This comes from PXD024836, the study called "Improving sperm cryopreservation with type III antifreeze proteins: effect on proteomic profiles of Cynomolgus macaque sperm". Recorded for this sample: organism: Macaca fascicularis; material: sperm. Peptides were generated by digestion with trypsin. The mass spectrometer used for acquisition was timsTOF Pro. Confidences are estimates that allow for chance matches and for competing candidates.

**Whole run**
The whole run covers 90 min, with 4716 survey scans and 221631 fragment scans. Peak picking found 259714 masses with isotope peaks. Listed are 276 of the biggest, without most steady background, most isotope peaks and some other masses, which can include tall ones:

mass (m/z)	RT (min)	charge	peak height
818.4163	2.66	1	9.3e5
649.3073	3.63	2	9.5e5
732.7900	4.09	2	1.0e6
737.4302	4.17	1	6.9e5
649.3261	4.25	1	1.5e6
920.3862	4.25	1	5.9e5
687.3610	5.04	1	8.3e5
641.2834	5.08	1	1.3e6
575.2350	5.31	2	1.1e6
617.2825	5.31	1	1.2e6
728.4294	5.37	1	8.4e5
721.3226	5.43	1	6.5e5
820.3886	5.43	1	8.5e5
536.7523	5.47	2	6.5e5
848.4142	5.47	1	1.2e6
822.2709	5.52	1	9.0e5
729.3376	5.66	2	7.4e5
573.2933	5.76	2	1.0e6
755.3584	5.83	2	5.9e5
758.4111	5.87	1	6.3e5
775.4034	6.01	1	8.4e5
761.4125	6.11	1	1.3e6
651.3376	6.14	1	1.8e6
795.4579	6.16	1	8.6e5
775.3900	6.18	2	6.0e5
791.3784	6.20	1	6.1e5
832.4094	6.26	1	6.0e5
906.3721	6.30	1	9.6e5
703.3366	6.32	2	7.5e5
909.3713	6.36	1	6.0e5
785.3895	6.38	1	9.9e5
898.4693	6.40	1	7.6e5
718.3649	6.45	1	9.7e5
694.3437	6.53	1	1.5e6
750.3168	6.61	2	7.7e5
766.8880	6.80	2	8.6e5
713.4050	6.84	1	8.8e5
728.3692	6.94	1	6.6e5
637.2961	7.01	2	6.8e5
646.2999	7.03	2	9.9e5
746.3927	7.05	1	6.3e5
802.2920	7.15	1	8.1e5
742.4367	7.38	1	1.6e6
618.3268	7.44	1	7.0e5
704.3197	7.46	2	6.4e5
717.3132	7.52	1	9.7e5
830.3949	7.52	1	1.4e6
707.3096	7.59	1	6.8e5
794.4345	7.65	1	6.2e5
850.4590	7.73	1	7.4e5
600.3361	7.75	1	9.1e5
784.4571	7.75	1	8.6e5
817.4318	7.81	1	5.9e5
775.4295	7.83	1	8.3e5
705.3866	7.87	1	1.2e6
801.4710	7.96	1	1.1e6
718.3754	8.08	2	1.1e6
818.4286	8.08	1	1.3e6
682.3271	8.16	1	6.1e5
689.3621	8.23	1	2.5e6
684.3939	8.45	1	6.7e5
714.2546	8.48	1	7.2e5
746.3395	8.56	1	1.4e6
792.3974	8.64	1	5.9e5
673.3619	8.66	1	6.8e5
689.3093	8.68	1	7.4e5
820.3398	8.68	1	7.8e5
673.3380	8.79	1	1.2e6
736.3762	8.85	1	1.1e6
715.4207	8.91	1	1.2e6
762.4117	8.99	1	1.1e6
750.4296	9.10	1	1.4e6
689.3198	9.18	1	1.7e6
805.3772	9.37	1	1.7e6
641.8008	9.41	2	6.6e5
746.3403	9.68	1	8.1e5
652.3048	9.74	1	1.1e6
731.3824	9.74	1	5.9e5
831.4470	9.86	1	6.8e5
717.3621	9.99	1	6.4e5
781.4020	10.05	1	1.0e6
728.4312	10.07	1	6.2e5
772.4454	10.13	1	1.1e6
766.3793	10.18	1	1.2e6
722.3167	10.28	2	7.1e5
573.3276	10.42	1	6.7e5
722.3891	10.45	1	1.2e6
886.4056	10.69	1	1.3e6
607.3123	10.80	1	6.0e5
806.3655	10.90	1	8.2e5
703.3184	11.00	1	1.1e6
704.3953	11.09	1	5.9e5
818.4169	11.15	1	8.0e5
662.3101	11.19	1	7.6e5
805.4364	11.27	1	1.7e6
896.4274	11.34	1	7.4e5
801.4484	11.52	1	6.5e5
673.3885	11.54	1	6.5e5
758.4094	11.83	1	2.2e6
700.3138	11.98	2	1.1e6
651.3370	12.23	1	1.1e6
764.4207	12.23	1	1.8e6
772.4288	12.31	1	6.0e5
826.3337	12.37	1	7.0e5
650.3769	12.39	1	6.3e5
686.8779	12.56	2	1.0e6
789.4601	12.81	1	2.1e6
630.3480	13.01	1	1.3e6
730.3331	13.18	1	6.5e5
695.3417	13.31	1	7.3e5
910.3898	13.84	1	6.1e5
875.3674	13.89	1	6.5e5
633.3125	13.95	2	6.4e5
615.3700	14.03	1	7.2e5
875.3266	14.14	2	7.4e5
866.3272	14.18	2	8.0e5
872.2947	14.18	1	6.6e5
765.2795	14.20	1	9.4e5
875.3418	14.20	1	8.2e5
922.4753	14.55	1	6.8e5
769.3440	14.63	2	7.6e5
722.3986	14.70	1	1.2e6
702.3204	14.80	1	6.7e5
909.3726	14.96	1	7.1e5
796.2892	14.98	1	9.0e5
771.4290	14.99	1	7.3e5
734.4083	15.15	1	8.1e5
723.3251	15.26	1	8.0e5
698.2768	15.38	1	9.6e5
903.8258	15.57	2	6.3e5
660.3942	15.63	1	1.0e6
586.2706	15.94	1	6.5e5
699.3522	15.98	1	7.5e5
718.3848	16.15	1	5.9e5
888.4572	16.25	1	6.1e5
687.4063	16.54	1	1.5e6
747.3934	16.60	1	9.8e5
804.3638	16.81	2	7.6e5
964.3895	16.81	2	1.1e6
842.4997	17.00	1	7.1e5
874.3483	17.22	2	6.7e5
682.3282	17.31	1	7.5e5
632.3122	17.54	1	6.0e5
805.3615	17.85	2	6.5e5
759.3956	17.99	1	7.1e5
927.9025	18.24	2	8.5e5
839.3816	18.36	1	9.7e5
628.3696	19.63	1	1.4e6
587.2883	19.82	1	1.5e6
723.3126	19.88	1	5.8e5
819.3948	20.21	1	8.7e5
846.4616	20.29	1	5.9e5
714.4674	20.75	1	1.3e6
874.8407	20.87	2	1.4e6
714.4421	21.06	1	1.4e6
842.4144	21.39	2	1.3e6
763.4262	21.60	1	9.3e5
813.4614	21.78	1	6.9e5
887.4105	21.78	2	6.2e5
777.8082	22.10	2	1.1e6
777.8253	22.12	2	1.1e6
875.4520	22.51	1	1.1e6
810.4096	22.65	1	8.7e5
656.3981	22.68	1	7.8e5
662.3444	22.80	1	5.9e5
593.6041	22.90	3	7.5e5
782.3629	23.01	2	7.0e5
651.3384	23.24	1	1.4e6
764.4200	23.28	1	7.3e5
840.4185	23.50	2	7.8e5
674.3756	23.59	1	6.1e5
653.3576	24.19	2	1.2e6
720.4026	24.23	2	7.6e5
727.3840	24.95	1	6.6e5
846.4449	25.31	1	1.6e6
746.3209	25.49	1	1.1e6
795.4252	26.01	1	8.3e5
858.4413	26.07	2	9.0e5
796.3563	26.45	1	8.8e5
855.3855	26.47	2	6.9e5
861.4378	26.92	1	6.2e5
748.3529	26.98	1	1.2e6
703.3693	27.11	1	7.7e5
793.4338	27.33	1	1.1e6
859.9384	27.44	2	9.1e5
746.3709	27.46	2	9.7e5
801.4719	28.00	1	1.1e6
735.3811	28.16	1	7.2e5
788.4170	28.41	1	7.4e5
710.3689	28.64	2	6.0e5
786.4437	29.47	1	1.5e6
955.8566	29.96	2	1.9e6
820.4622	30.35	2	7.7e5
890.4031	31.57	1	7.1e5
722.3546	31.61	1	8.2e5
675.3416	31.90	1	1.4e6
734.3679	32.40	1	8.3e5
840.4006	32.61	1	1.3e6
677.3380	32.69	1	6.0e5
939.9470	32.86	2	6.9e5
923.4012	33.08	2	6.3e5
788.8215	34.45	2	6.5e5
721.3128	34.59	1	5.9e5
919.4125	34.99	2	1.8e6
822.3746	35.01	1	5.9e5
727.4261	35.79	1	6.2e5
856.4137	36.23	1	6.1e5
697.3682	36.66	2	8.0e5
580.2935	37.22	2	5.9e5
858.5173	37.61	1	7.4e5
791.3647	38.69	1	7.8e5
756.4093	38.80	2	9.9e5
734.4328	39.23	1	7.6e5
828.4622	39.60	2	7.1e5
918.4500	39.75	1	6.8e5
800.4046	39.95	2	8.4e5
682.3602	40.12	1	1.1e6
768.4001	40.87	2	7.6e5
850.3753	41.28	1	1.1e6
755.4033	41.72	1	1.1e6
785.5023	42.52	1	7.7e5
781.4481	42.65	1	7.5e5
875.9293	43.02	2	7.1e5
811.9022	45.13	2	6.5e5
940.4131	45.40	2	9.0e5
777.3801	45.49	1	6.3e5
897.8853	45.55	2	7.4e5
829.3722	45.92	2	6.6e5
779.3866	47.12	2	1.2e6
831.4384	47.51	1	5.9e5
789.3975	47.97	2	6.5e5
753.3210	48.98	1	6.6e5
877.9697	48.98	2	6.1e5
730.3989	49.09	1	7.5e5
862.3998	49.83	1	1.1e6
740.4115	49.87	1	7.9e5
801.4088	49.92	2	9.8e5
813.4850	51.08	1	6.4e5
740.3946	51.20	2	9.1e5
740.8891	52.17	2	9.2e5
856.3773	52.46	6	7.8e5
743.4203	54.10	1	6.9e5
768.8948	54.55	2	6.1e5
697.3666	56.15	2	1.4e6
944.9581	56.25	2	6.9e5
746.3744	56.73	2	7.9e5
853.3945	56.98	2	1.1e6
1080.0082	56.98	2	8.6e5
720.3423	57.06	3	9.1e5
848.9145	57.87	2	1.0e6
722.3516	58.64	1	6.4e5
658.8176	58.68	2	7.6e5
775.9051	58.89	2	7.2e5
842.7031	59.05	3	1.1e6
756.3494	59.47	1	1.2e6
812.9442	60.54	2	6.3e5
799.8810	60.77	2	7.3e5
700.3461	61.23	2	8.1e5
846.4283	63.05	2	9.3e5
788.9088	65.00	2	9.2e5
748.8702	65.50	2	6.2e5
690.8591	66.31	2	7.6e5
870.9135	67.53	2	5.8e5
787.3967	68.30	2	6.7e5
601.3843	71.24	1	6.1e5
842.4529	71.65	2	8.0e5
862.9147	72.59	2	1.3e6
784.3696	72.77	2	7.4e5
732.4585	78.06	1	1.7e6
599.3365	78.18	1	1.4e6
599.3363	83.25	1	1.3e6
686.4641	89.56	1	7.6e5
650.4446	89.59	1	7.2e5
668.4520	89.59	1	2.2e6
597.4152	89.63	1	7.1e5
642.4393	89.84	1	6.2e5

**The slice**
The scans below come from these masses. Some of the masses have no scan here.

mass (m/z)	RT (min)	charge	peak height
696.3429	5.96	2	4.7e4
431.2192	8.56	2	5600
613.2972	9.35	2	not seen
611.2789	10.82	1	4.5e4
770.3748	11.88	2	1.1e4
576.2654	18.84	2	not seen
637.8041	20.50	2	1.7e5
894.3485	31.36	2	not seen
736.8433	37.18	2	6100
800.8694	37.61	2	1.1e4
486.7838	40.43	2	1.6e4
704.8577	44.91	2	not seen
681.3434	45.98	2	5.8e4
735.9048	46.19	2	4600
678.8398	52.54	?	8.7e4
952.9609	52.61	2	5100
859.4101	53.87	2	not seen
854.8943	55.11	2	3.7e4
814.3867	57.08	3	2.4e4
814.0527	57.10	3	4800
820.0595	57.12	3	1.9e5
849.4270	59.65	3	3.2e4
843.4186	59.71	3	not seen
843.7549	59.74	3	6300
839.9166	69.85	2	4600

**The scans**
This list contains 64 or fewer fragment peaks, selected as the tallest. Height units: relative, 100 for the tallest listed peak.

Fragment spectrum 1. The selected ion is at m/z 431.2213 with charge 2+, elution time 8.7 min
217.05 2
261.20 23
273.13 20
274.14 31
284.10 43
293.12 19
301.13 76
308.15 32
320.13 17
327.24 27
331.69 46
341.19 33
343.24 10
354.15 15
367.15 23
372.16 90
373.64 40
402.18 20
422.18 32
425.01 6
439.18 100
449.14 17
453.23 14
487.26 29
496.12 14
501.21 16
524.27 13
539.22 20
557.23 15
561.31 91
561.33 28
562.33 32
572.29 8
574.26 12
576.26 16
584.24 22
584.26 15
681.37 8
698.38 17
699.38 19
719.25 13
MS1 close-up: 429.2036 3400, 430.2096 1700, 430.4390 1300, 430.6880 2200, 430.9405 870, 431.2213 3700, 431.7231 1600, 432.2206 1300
Plausible peptides: {"YHAETIK": "strong"}
Ions assigned: {"b2": 301.13, "y6-NH3++": 341.19, "b3-H2O": 354.15, "b3": 372.16, "b4": 501.21, "y5": 561.33, "b5-H2O": 584.24, "y6": 698.38}

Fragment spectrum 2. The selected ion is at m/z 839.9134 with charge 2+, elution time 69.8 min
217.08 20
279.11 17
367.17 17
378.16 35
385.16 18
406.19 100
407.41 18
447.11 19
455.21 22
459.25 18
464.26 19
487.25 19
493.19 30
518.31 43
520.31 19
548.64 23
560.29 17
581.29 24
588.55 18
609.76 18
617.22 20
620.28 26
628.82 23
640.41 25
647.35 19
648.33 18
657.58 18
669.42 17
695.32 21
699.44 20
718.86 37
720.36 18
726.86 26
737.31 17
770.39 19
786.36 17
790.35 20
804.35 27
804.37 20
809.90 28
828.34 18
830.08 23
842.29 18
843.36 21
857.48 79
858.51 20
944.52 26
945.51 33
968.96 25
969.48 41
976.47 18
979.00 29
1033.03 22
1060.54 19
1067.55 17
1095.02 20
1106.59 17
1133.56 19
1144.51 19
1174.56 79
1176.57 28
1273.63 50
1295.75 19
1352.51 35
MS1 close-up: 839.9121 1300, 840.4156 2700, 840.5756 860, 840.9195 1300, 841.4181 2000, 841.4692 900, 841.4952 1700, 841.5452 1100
Plausible peptides: {"ELYVDDSPLELMVR": "very strong"}
Ions assigned: {"YVD internal": 378.16, "b3": 406.19, "y8-NH3++": 464.26, "b4-H2O": 487.25, "YVDD internal": 493.19, "y4": 518.31, "b5": 620.28, "y11-NH3++": 628.82, "y5": 647.35, "y12++": 718.86, "b7-H2O": 804.35, "y7": 857.48, "y8": 944.52, "y10": 1174.56, "y11": 1273.63}

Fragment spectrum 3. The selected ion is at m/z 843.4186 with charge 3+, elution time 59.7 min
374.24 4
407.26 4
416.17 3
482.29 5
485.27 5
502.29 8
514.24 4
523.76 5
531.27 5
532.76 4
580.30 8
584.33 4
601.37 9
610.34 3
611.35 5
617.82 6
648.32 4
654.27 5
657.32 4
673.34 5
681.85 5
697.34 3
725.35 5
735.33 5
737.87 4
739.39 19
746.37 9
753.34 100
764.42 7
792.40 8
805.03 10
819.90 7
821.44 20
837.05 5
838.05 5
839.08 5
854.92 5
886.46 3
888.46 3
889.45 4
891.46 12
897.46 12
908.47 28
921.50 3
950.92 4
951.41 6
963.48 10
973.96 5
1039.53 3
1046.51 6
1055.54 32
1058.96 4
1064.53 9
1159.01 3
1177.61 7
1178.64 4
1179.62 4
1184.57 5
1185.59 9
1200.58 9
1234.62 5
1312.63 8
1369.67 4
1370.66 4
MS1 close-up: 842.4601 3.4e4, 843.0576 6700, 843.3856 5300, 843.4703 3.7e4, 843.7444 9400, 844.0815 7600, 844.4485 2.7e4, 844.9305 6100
Plausible peptides: not identified

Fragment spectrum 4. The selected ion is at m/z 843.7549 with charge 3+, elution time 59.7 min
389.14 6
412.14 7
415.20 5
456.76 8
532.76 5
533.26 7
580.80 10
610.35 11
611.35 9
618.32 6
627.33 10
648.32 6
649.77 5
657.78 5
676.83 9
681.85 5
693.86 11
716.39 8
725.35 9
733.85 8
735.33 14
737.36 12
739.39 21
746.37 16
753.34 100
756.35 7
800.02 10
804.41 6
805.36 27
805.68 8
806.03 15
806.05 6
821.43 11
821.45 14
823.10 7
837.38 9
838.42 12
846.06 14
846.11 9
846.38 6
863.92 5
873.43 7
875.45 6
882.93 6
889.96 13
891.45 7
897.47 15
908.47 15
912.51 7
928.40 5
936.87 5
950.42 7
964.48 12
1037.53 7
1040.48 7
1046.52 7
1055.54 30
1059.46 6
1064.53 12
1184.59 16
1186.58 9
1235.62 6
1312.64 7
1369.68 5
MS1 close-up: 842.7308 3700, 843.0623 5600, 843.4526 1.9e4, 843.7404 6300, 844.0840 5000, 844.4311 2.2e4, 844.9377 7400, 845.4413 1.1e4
Plausible peptides: none found

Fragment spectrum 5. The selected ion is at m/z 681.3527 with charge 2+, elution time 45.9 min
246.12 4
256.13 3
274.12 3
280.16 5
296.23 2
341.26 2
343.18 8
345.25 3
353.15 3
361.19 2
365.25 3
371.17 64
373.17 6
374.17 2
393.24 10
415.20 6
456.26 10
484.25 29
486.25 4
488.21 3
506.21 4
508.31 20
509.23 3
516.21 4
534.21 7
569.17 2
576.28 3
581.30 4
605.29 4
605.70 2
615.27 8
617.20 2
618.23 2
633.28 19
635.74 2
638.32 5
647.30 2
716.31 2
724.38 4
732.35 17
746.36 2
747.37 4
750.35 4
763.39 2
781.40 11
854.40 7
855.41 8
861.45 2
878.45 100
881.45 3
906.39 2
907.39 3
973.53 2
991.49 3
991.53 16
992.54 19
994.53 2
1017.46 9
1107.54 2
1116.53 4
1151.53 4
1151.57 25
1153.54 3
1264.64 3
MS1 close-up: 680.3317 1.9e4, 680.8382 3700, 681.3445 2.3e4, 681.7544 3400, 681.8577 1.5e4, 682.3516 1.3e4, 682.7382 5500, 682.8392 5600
Plausible peptides: {"PIC(cam)LPGTDYVVK": "very strong"}
Ions assigned: {"IC(cam)-CO internal": 246.12, "PGT internal": 256.13, "IC(cam) internal": 274.12, "a3": 343.18, "y3": 345.25, "b3": 371.17, "a4": 456.26, "b4": 484.25, "y4": 508.31, "PGTDY internal": 534.21, "y10++": 576.28, "b5": 581.30, "PGTDYV internal": 633.28, "b6": 638.32, "y6": 724.38, "y7-H2O": 763.39, "y7": 781.40, "b8": 854.40, "y8": 878.45, "y9-H2O": 973.53, "y9": 991.53, "y9 isotope": 992.54, "b9": 1017.46, "b10": 1116.53, "y10": 1151.57, "y11": 1264.64}

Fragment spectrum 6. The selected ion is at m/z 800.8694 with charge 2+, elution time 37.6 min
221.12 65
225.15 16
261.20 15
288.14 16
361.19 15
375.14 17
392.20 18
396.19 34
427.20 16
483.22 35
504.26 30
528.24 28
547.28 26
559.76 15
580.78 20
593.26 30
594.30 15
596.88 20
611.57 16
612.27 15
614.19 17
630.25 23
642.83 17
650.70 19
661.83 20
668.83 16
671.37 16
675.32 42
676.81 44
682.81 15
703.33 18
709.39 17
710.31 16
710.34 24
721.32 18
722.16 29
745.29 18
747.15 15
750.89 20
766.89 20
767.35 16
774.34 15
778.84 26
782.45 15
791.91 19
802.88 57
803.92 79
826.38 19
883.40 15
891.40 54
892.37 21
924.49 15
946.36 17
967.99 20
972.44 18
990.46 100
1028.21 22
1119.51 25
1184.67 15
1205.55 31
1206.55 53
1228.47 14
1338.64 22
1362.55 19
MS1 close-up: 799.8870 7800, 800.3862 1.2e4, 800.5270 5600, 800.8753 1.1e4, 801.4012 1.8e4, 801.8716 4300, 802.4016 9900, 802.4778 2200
Plausible peptides: {"TFFSQVDTGNEDLK": "very strong"}
Ions assigned: {"a2": 221.12, "b3": 396.19, "b4": 483.22, "y4": 504.26, "y10++": 559.76, "b5-H2O": 593.26, "y6": 675.32, "y12++": 676.81, "b6": 710.34, "y8": 891.40, "y9": 990.46, "y11": 1205.55}

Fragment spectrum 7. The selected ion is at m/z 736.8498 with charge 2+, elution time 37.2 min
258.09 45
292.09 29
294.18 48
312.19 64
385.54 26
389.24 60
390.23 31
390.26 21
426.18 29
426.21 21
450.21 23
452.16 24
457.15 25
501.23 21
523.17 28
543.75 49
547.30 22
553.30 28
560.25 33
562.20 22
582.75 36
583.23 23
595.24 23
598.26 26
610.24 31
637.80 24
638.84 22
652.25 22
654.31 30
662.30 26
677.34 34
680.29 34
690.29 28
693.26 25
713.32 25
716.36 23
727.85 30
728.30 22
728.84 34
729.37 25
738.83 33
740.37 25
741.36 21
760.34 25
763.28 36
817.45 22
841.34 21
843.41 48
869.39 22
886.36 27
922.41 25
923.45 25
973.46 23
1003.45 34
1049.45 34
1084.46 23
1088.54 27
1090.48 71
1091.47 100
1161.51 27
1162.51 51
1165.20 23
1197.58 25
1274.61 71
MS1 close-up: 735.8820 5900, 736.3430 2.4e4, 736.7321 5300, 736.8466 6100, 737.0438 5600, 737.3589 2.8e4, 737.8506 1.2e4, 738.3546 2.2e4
Plausible peptides: {"PTLASC(cam)QYYLEK": "very strong"}
Ions assigned: {"b3-H2O": 294.18, "b3": 312.19, "y3": 389.24, "C(cam)QY internal": 452.16, "y10++": 637.80, "precursor-H2O++": 727.85, "y6": 843.41, "y7": 1003.45, "b9": 1084.46, "y8": 1090.48, "y9": 1161.51, "y10": 1274.61}

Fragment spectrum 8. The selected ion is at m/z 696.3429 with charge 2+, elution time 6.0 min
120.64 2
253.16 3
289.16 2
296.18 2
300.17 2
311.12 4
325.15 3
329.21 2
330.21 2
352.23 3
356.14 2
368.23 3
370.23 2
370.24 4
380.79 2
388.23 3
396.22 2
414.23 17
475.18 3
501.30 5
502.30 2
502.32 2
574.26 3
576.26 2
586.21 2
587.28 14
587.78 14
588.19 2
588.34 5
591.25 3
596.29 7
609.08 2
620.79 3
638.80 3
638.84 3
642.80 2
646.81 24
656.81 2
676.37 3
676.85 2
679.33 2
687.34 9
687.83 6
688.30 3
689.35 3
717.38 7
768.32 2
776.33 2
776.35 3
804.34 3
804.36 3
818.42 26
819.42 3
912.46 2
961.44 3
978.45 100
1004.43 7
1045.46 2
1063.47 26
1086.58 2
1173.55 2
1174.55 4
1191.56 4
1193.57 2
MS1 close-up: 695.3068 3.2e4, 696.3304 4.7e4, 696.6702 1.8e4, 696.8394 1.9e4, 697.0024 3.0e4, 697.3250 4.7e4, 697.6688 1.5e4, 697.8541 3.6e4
Plausible peptides: not identified

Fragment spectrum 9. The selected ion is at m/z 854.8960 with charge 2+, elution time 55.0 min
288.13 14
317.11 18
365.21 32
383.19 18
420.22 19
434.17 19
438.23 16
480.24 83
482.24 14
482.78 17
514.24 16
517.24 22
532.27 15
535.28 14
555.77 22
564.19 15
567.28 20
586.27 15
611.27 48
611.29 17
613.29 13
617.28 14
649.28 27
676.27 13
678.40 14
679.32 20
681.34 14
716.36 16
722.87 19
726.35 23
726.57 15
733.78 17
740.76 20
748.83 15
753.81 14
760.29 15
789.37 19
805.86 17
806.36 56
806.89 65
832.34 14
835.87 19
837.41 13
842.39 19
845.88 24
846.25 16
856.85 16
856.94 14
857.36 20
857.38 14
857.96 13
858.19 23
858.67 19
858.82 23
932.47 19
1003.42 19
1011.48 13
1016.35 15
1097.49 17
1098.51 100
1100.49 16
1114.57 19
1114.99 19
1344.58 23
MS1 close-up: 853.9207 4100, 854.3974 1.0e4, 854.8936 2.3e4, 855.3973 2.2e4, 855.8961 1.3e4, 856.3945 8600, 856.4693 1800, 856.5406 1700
Plausible peptides: {"PPGLDMPFSNTTEFR": "moderate"}
Ions assigned: {"b4": 365.21, "PGLD internal": 383.19, "b5": 480.24, "b6": 611.29, "y13-H2O++": 748.83, "y14++": 806.36, "precursor-H2O++": 845.88, "y9": 1098.51, "y11": 1344.58}

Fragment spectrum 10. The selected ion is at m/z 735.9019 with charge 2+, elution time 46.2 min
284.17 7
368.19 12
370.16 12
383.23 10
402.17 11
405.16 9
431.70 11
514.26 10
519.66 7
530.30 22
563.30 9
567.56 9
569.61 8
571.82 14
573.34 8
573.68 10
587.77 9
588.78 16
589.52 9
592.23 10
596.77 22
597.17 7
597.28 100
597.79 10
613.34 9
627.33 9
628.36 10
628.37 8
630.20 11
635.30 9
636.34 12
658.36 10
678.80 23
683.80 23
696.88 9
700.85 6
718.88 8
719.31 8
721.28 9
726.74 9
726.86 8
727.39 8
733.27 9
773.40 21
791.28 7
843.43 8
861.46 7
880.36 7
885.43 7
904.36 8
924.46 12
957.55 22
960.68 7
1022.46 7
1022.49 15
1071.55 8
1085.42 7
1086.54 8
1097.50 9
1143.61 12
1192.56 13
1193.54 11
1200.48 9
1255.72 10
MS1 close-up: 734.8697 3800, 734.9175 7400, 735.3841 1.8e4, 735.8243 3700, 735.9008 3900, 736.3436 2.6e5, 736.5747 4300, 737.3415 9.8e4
Plausible peptides: {"SQLGQTNLVFVHK": "moderate"}
Ions assigned: {"y2": 284.17, "b5": 514.26, "y4": 530.30, "y10-NH3++": 563.30, "y10++": 571.82, "y11++": 628.36, "precursor-NH3++": 727.39, "b9-NH3": 924.46, "y8": 957.55, "b10-NH3": 1071.55, "y11": 1255.72}

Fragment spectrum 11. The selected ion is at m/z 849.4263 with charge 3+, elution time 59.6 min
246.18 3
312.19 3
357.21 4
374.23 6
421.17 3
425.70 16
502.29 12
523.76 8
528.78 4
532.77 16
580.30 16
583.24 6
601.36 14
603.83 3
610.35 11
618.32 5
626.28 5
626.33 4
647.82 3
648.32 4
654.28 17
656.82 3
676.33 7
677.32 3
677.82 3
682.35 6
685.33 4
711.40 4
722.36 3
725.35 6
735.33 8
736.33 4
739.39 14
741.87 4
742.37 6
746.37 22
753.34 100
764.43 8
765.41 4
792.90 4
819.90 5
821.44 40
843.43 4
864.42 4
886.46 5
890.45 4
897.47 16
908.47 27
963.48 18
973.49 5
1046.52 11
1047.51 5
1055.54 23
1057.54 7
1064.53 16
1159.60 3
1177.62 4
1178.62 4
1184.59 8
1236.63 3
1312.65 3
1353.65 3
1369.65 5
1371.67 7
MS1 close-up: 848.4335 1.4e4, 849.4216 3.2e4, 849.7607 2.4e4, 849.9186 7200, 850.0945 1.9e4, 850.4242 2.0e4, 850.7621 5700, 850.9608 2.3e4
Plausible peptides: {"THTQDAVPLTLGQEFSGYVQQVK": "very strong"}
Ions assigned: {"y2": 246.18, "PLT internal": 312.19, "y3-NH3": 357.21, "y3": 374.23, "b8++": 425.70, "y4": 502.29, "b10-H2O++": 523.76, "b10++": 532.77, "b11-H2O++": 580.30, "b5": 583.24, "y5": 601.36, "PLTLGQ internal": 610.35, "a6": 626.28, "y11-H2O++": 647.82, "y11-H2O++ isotope": 648.32, "b6": 654.28, "y11++": 656.82, "y12-H2O++": 676.33, "y12++": 685.33, "a7": 725.35, "b7-H2O": 735.33, "b7-NH3": 736.33, "y13++": 741.87, "y13++ isotope": 742.37, "b14++": 746.37, "b7": 753.34, "y6": 764.43, "b15++": 819.90, "y7": 821.44, "precursor-H2O+++": 843.43, "y16++": 897.47, "y8": 908.47, "b9": 963.48, "b10-H2O": 1046.52, "b10-NH3": 1047.51, "y9": 1055.54, "b10": 1064.53, "b11-H2O": 1159.60, "b11": 1177.62, "b11 isotope": 1178.62, "y10": 1184.59, "y11": 1312.65, "y12": 1369.65}

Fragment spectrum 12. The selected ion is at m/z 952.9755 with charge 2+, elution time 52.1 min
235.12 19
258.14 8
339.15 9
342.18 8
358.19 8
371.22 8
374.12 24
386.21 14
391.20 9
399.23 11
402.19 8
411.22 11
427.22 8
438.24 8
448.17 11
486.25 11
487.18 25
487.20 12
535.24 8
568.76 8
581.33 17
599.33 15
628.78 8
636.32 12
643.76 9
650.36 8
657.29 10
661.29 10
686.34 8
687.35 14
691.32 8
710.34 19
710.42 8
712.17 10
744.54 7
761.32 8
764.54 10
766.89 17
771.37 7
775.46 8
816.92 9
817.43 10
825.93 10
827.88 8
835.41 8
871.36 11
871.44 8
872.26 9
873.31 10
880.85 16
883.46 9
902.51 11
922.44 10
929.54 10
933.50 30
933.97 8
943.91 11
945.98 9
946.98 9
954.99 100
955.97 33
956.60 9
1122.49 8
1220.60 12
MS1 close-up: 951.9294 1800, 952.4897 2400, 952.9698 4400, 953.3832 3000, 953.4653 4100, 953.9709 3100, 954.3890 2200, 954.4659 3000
Plausible peptides: {"TPTVSISC(cam)LELSNNLEK": "strong"}
Ions assigned: {"y2-H2O": 258.14, "y3-H2O": 371.22, "b4": 399.23, "b5": 486.25, "b6-H2O": 581.33, "b6": 599.33, "y6-H2O": 686.34, "y7": 817.43}

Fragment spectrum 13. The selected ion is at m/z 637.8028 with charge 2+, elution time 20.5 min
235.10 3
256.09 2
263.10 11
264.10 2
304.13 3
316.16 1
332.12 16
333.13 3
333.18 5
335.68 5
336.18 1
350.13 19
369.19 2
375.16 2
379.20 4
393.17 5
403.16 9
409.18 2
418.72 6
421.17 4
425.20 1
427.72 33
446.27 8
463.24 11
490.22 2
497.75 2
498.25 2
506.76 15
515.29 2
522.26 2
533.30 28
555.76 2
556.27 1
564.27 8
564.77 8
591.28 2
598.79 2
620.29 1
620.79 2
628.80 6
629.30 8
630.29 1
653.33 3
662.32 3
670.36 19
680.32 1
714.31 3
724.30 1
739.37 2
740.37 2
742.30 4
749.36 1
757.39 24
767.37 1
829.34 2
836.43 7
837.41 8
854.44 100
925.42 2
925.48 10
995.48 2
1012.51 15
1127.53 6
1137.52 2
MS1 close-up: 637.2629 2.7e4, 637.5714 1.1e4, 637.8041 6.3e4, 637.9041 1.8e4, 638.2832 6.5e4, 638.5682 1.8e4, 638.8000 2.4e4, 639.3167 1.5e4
Plausible peptides: {"FDSAPSHSISAR": "very strong"}
Ions assigned: {"a2": 235.10, "b2": 263.10, "y3-NH3": 316.16, "b3-H2O": 332.12, "y3": 333.18, "y6++": 335.68, "b3": 350.13, "y7++": 379.20, "a4": 393.17, "b4-H2O": 403.16, "PSHS internal": 409.18, "y8-H2O++": 418.72, "b4": 421.17, "y8++": 427.72, "y4": 446.27, "y9++": 463.24, "y10-H2O++": 497.75, "y10-NH3++": 498.25, "y10++": 506.76, "y5-H2O": 515.29, "PSHSI internal": 522.26, "y5": 533.30, "y11++": 564.27, "y11++ isotope": 564.77, "precursor-H2O++": 628.80, "precursor-H2O++ isotope": 629.30, "y6-NH3": 653.33, "y6": 670.36, "a7": 714.31, "b7-H2O": 724.30, "b7": 742.30, "y7": 757.39, "b8": 829.34, "y8-H2O": 836.43, "y8-NH3": 837.41, "y8": 854.44, "y9": 925.48, "y10-NH3": 995.48, "y10": 1012.51, "y11": 1127.53}

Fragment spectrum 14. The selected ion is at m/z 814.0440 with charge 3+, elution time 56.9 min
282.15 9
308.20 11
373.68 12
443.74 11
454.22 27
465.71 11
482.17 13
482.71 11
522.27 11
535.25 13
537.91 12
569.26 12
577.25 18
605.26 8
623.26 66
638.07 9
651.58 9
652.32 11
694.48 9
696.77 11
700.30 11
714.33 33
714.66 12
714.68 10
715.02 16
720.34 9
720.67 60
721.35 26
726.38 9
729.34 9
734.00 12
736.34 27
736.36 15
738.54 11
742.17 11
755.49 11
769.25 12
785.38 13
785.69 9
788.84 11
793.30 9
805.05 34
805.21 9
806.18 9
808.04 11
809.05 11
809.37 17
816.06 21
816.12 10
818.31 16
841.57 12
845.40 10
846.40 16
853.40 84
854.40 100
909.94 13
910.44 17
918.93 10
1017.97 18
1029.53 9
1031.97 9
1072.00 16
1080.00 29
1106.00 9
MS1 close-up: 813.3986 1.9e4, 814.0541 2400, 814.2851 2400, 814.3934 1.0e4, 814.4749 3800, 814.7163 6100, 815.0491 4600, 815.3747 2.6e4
Plausible peptides: {"D(-h2o)AIPENLPPLTADFAEDKDVC(cam)K": "very weak"}
Ions assigned: {"b3": 282.15, "y6-H2O++": 373.68, "y8++": 482.71, "b6-NH3": 605.26, "y19+++": 720.34, "precursor-H2O+++": 808.04, "y15++": 853.40, "y16++": 909.94, "y16++ isotope": 910.44, "b19++": 1017.97, "y19++": 1080.00}

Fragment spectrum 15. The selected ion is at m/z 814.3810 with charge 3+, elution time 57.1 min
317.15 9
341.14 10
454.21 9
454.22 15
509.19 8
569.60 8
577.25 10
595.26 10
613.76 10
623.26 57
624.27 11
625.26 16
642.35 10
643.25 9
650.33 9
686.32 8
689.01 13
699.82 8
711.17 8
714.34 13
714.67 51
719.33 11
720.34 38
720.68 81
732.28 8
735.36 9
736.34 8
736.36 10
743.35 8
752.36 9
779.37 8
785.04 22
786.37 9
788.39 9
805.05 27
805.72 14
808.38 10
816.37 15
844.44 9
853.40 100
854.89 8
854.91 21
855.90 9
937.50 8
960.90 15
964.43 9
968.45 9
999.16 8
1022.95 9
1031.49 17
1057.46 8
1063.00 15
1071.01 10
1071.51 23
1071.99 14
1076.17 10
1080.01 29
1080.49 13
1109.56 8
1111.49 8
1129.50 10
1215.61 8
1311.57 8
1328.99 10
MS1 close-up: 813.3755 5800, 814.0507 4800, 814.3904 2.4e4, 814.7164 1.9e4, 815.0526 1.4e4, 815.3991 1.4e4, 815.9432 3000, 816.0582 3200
Plausible peptides: none found

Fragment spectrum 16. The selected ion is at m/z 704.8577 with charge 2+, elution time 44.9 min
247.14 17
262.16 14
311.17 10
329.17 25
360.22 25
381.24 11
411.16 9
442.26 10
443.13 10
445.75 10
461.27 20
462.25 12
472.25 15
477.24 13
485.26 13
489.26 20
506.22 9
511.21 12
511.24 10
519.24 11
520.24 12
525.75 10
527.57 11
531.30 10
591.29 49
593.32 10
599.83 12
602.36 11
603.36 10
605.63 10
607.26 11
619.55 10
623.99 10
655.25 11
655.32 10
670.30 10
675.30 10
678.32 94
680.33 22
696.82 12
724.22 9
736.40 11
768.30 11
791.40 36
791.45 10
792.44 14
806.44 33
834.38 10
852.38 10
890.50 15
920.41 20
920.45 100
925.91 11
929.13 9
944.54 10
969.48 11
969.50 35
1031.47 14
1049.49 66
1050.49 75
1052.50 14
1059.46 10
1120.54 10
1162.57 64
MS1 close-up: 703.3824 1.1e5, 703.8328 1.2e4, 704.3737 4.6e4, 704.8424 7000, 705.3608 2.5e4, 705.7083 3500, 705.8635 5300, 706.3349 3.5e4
Plausible peptides: {"VFLEELSESEVK": "very strong"}
Ions assigned: {"b2": 247.14, "b3": 360.22, "a4": 461.27, "y4": 462.25, "LEEL internal": 485.26, "b4": 489.26, "FLEE internal": 519.24, "y5": 591.29, "y11++": 655.32, "y6": 678.32, "y7": 791.40, "y8": 920.45, "y9-H2O": 1031.47, "y9": 1049.49, "y9 isotope": 1050.49, "y10": 1162.57}

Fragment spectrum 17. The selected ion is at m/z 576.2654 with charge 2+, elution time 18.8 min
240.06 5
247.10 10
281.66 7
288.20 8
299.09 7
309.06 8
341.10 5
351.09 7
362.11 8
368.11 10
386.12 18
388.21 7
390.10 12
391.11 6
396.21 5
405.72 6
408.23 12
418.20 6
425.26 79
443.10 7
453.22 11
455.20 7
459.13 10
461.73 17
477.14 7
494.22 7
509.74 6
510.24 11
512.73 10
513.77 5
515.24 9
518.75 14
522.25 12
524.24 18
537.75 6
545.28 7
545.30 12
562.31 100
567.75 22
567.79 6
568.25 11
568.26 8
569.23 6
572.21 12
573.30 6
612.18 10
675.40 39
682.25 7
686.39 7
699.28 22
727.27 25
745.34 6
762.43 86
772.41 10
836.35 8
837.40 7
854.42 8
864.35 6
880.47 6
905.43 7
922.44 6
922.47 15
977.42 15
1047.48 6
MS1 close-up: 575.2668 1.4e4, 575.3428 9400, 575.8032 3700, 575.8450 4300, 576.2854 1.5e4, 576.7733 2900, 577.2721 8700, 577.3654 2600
Plausible peptides: {"DNC(cam)SLHHLR": "very strong"}
Ions assigned: {"y4++": 281.66, "y2": 288.20, "a3": 362.11, "b3": 390.10, "y3-NH3": 408.23, "y3": 425.26, "y7-NH3++": 453.22, "b4-H2O": 459.13, "y7++": 461.73, "b4": 477.14, "y8-NH3++": 510.24, "y8++": 518.75, "y4-NH3": 545.30, "y4": 562.31, "precursor-NH3++": 567.75, "b5-H2O": 572.21, "y5": 675.40, "a6": 699.28, "b6": 727.27, "y6": 762.43, "b7": 864.35, "y7-NH3": 905.43, "y7": 922.47, "b8": 977.42}

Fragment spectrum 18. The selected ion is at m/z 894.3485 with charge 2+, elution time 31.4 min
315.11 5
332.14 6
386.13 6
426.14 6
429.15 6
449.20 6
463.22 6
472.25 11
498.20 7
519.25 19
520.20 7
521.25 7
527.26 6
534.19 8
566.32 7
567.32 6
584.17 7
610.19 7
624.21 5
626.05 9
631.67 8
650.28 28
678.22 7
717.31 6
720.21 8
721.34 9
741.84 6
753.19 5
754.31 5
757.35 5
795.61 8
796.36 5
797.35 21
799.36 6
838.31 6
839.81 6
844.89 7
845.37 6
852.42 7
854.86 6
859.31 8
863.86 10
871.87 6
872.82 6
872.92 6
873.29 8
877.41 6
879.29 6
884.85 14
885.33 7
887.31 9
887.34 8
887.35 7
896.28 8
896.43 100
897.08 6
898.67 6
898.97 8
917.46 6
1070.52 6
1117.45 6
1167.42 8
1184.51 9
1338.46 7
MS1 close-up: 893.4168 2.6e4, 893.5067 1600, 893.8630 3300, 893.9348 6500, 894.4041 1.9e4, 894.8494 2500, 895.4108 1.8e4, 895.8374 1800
Plausible peptides: {"GPC(cam)C(cam)ENC(cam)LFMSQER": "moderate"}
Ions assigned: {"b3": 315.11, "y4": 519.25, "y5": 650.28, "y6": 797.35, "precursor-H2O++": 885.33, "y9": 1184.51, "b11-H2O": 1338.46}

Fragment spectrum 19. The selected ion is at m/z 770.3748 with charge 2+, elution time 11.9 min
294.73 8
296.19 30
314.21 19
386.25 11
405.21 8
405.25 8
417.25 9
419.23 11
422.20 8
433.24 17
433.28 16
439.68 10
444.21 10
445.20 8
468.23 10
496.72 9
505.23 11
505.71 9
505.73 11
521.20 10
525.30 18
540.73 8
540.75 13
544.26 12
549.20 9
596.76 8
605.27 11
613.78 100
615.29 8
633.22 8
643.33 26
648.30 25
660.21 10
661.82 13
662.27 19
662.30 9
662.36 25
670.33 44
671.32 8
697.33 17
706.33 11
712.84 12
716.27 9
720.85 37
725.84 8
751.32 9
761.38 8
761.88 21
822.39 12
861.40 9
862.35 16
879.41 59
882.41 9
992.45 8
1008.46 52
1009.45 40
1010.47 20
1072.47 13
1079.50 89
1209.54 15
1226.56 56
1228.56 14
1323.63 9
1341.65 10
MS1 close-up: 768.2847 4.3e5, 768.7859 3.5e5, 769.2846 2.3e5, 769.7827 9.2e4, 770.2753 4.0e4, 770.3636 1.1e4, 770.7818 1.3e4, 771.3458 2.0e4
Plausible peptides: {"VTIFAEGC(cam)HGHLAK": "strong"}
Ions assigned: {"b3-H2O": 296.19, "b3": 314.21, "TIFA internal": 433.24, "y5": 525.30, "b11++": 605.27, "y11++": 613.78, "b6-H2O": 643.33, "b12++": 661.82, "y6": 662.36, "y12++": 670.33, "b13++": 697.33, "y13++": 720.85, "precursor-H2O++": 761.38, "precursor-NH3++": 761.88, "y7": 822.39, "y8": 879.41, "y9": 1008.46, "b10": 1072.47, "y10": 1079.50, "b11": 1209.54, "y11": 1226.56}

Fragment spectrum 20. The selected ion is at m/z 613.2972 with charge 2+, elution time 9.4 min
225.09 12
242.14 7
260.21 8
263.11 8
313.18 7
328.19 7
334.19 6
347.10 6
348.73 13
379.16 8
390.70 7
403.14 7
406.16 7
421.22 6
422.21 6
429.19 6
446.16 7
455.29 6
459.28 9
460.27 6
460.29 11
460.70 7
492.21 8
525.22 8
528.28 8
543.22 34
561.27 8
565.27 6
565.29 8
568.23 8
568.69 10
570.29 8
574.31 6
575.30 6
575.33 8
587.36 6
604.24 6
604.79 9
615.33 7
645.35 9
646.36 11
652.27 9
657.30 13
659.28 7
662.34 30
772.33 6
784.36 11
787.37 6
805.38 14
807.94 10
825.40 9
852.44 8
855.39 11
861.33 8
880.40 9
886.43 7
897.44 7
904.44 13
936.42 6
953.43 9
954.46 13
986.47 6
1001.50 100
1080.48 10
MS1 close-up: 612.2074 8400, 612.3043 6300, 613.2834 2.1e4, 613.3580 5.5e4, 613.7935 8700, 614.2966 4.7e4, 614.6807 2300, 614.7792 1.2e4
Plausible peptides: {"SHPVC(cam)ADLQAK": "very strong"}
Ions assigned: {"b2": 225.09, "LQA internal": 313.18, "HPV internal": 334.19, "C(cam)AD internal": 347.10, "b4": 421.22, "VC(cam)AD internal": 446.16, "y4": 459.28, "PVC(cam)AD internal": 543.22, "y10-NH3++": 561.27, "y5": 574.31, "precursor-NH3++": 604.79, "y6": 645.35, "y7-H2O": 787.37, "y7": 805.38, "b8": 880.40, "y8-H2O": 886.43, "y8": 904.44, "y9": 1001.50}

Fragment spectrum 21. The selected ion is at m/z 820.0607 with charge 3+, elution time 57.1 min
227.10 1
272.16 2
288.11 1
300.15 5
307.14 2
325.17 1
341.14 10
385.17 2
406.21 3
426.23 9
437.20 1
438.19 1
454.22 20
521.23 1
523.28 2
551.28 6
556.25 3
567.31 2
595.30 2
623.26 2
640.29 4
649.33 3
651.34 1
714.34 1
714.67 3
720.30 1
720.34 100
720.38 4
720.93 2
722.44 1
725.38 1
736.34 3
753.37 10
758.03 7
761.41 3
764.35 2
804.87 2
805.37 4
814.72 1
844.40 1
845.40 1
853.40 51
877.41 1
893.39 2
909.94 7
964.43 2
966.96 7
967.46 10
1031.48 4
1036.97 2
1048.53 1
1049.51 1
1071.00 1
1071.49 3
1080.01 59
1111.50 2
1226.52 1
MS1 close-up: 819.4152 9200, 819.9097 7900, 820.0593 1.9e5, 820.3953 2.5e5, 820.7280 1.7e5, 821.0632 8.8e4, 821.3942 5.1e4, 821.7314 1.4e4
Plausible peptides: {"DAIPENLPPLTADFAEDKDVC(cam)K": "very strong"}
Ions assigned: {"PE internal": 227.10, "a3": 272.16, "TAD internal": 288.11, "b3": 300.15, "y2": 307.14, "y5++": 325.17, "PEN internal": 341.14, "y3": 406.21, "y7-H2O++": 438.19, "IPEN internal": 454.22, "y4": 521.23, "PENLP internal": 551.28, "y9++": 556.25, "PPLTAD internal": 595.30, "b6-NH3": 623.26, "b6": 640.29, "y5": 649.33, "y19+++": 720.34, "a7": 725.38, "b7-NH3": 736.34, "b7": 753.37, "y20+++": 758.03, "y6": 764.35, "y14++": 804.87, "y14++ isotope": 805.37, "y15-H2O++": 844.40, "y15++": 853.40, "y7": 893.39, "y16++": 909.94, "y8": 964.43, "y17++": 966.96, "y17++ isotope": 967.46, "y18++": 1031.48, "y19-H2O++": 1071.00, "y19-NH3++": 1071.49, "y19++": 1080.01, "y9": 1111.50, "y10": 1226.52}

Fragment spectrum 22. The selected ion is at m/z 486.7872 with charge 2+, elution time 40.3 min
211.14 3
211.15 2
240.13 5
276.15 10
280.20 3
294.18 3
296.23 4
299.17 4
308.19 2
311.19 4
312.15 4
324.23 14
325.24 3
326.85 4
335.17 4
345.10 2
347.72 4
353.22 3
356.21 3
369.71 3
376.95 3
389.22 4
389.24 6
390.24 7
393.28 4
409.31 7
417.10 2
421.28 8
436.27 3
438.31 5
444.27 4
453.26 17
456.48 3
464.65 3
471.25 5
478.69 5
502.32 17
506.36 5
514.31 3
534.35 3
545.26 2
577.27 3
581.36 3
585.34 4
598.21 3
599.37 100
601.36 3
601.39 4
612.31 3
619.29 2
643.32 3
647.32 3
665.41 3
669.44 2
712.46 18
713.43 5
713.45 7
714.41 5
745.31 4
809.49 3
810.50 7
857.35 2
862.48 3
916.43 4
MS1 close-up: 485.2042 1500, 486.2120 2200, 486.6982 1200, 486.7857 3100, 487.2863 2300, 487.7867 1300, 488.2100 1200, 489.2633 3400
Plausible peptides: {"YPLPLIEK": "very strong"}
Ions assigned: {"y2": 276.15, "LPL internal": 324.23, "LIE internal": 356.21, "y3": 389.24, "PLPL internal": 421.28, "b4": 471.25, "y4": 502.32, "y5-H2O": 581.36, "y5": 599.37, "y6": 712.46, "y7": 809.49}

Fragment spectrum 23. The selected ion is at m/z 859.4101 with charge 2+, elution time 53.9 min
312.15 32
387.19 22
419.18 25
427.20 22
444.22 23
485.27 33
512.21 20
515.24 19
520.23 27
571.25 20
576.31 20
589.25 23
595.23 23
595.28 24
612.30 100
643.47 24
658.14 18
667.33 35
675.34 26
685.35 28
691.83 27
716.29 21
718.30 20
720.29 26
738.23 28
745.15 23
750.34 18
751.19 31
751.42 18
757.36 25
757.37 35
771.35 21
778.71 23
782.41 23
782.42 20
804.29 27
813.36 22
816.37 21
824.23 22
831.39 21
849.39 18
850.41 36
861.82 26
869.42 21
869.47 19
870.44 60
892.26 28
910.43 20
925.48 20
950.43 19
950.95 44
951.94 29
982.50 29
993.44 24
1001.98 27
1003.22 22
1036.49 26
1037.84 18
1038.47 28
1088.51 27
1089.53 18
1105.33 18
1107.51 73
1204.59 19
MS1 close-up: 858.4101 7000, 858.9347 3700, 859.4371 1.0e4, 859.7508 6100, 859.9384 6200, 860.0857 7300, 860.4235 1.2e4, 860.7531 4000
Plausible peptides: {"GFLN(deam)SSELSGLPAGPDR": "strong"}
Ions assigned: {"y3": 387.19, "y4-NH3": 427.20, "y4": 444.22, "b5": 520.23, "y6-NH3": 595.28, "y6": 612.30, "b7-H2O": 718.30, "y15++": 757.37, "y8": 782.41, "b8": 849.39, "precursor-H2O++": 850.41, "b10": 993.44, "b11-H2O": 1088.51}

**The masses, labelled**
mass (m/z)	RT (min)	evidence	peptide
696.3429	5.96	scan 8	unlabelled
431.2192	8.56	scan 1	YHAETIK
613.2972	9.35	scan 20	SHPVC(cam)ADLQAK
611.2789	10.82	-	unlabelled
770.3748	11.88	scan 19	VTIFAEGC(cam)HGHLAK
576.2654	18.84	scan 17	DNC(cam)SLHHLR
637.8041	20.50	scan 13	FDSAPSHSISAR
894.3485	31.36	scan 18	GPC(cam)C(cam)ENC(cam)LFMSQER (uncertain)
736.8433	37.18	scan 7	PTLASC(cam)QYYLEK
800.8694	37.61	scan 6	TFFSQVDTGNEDLK
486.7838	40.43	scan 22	YPLPLIEK
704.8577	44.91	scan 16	VFLEELSESEVK
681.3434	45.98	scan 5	PIC(cam)LPGTDYVVK
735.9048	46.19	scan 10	SQLGQTNLVFVHK (uncertain)
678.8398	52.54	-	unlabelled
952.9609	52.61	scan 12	TPTVSISC(cam)LELSNNLEK
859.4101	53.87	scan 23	GFLN(deam)SSELSGLPAGPDR
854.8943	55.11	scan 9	PPGLDMPFSNTTEFR (uncertain)
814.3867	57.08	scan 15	unlabelled
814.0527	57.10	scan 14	D(-h2o)AIPENLPPLTADFAEDKDVC(cam)K (only a guess)
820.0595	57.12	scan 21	DAIPENLPPLTADFAEDKDVC(cam)K
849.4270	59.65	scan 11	THTQDAVPLTLGQEFSGYVQQVK
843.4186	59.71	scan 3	unlabelled
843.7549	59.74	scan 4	unlabelled
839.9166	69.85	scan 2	ELYVDDSPLELMVR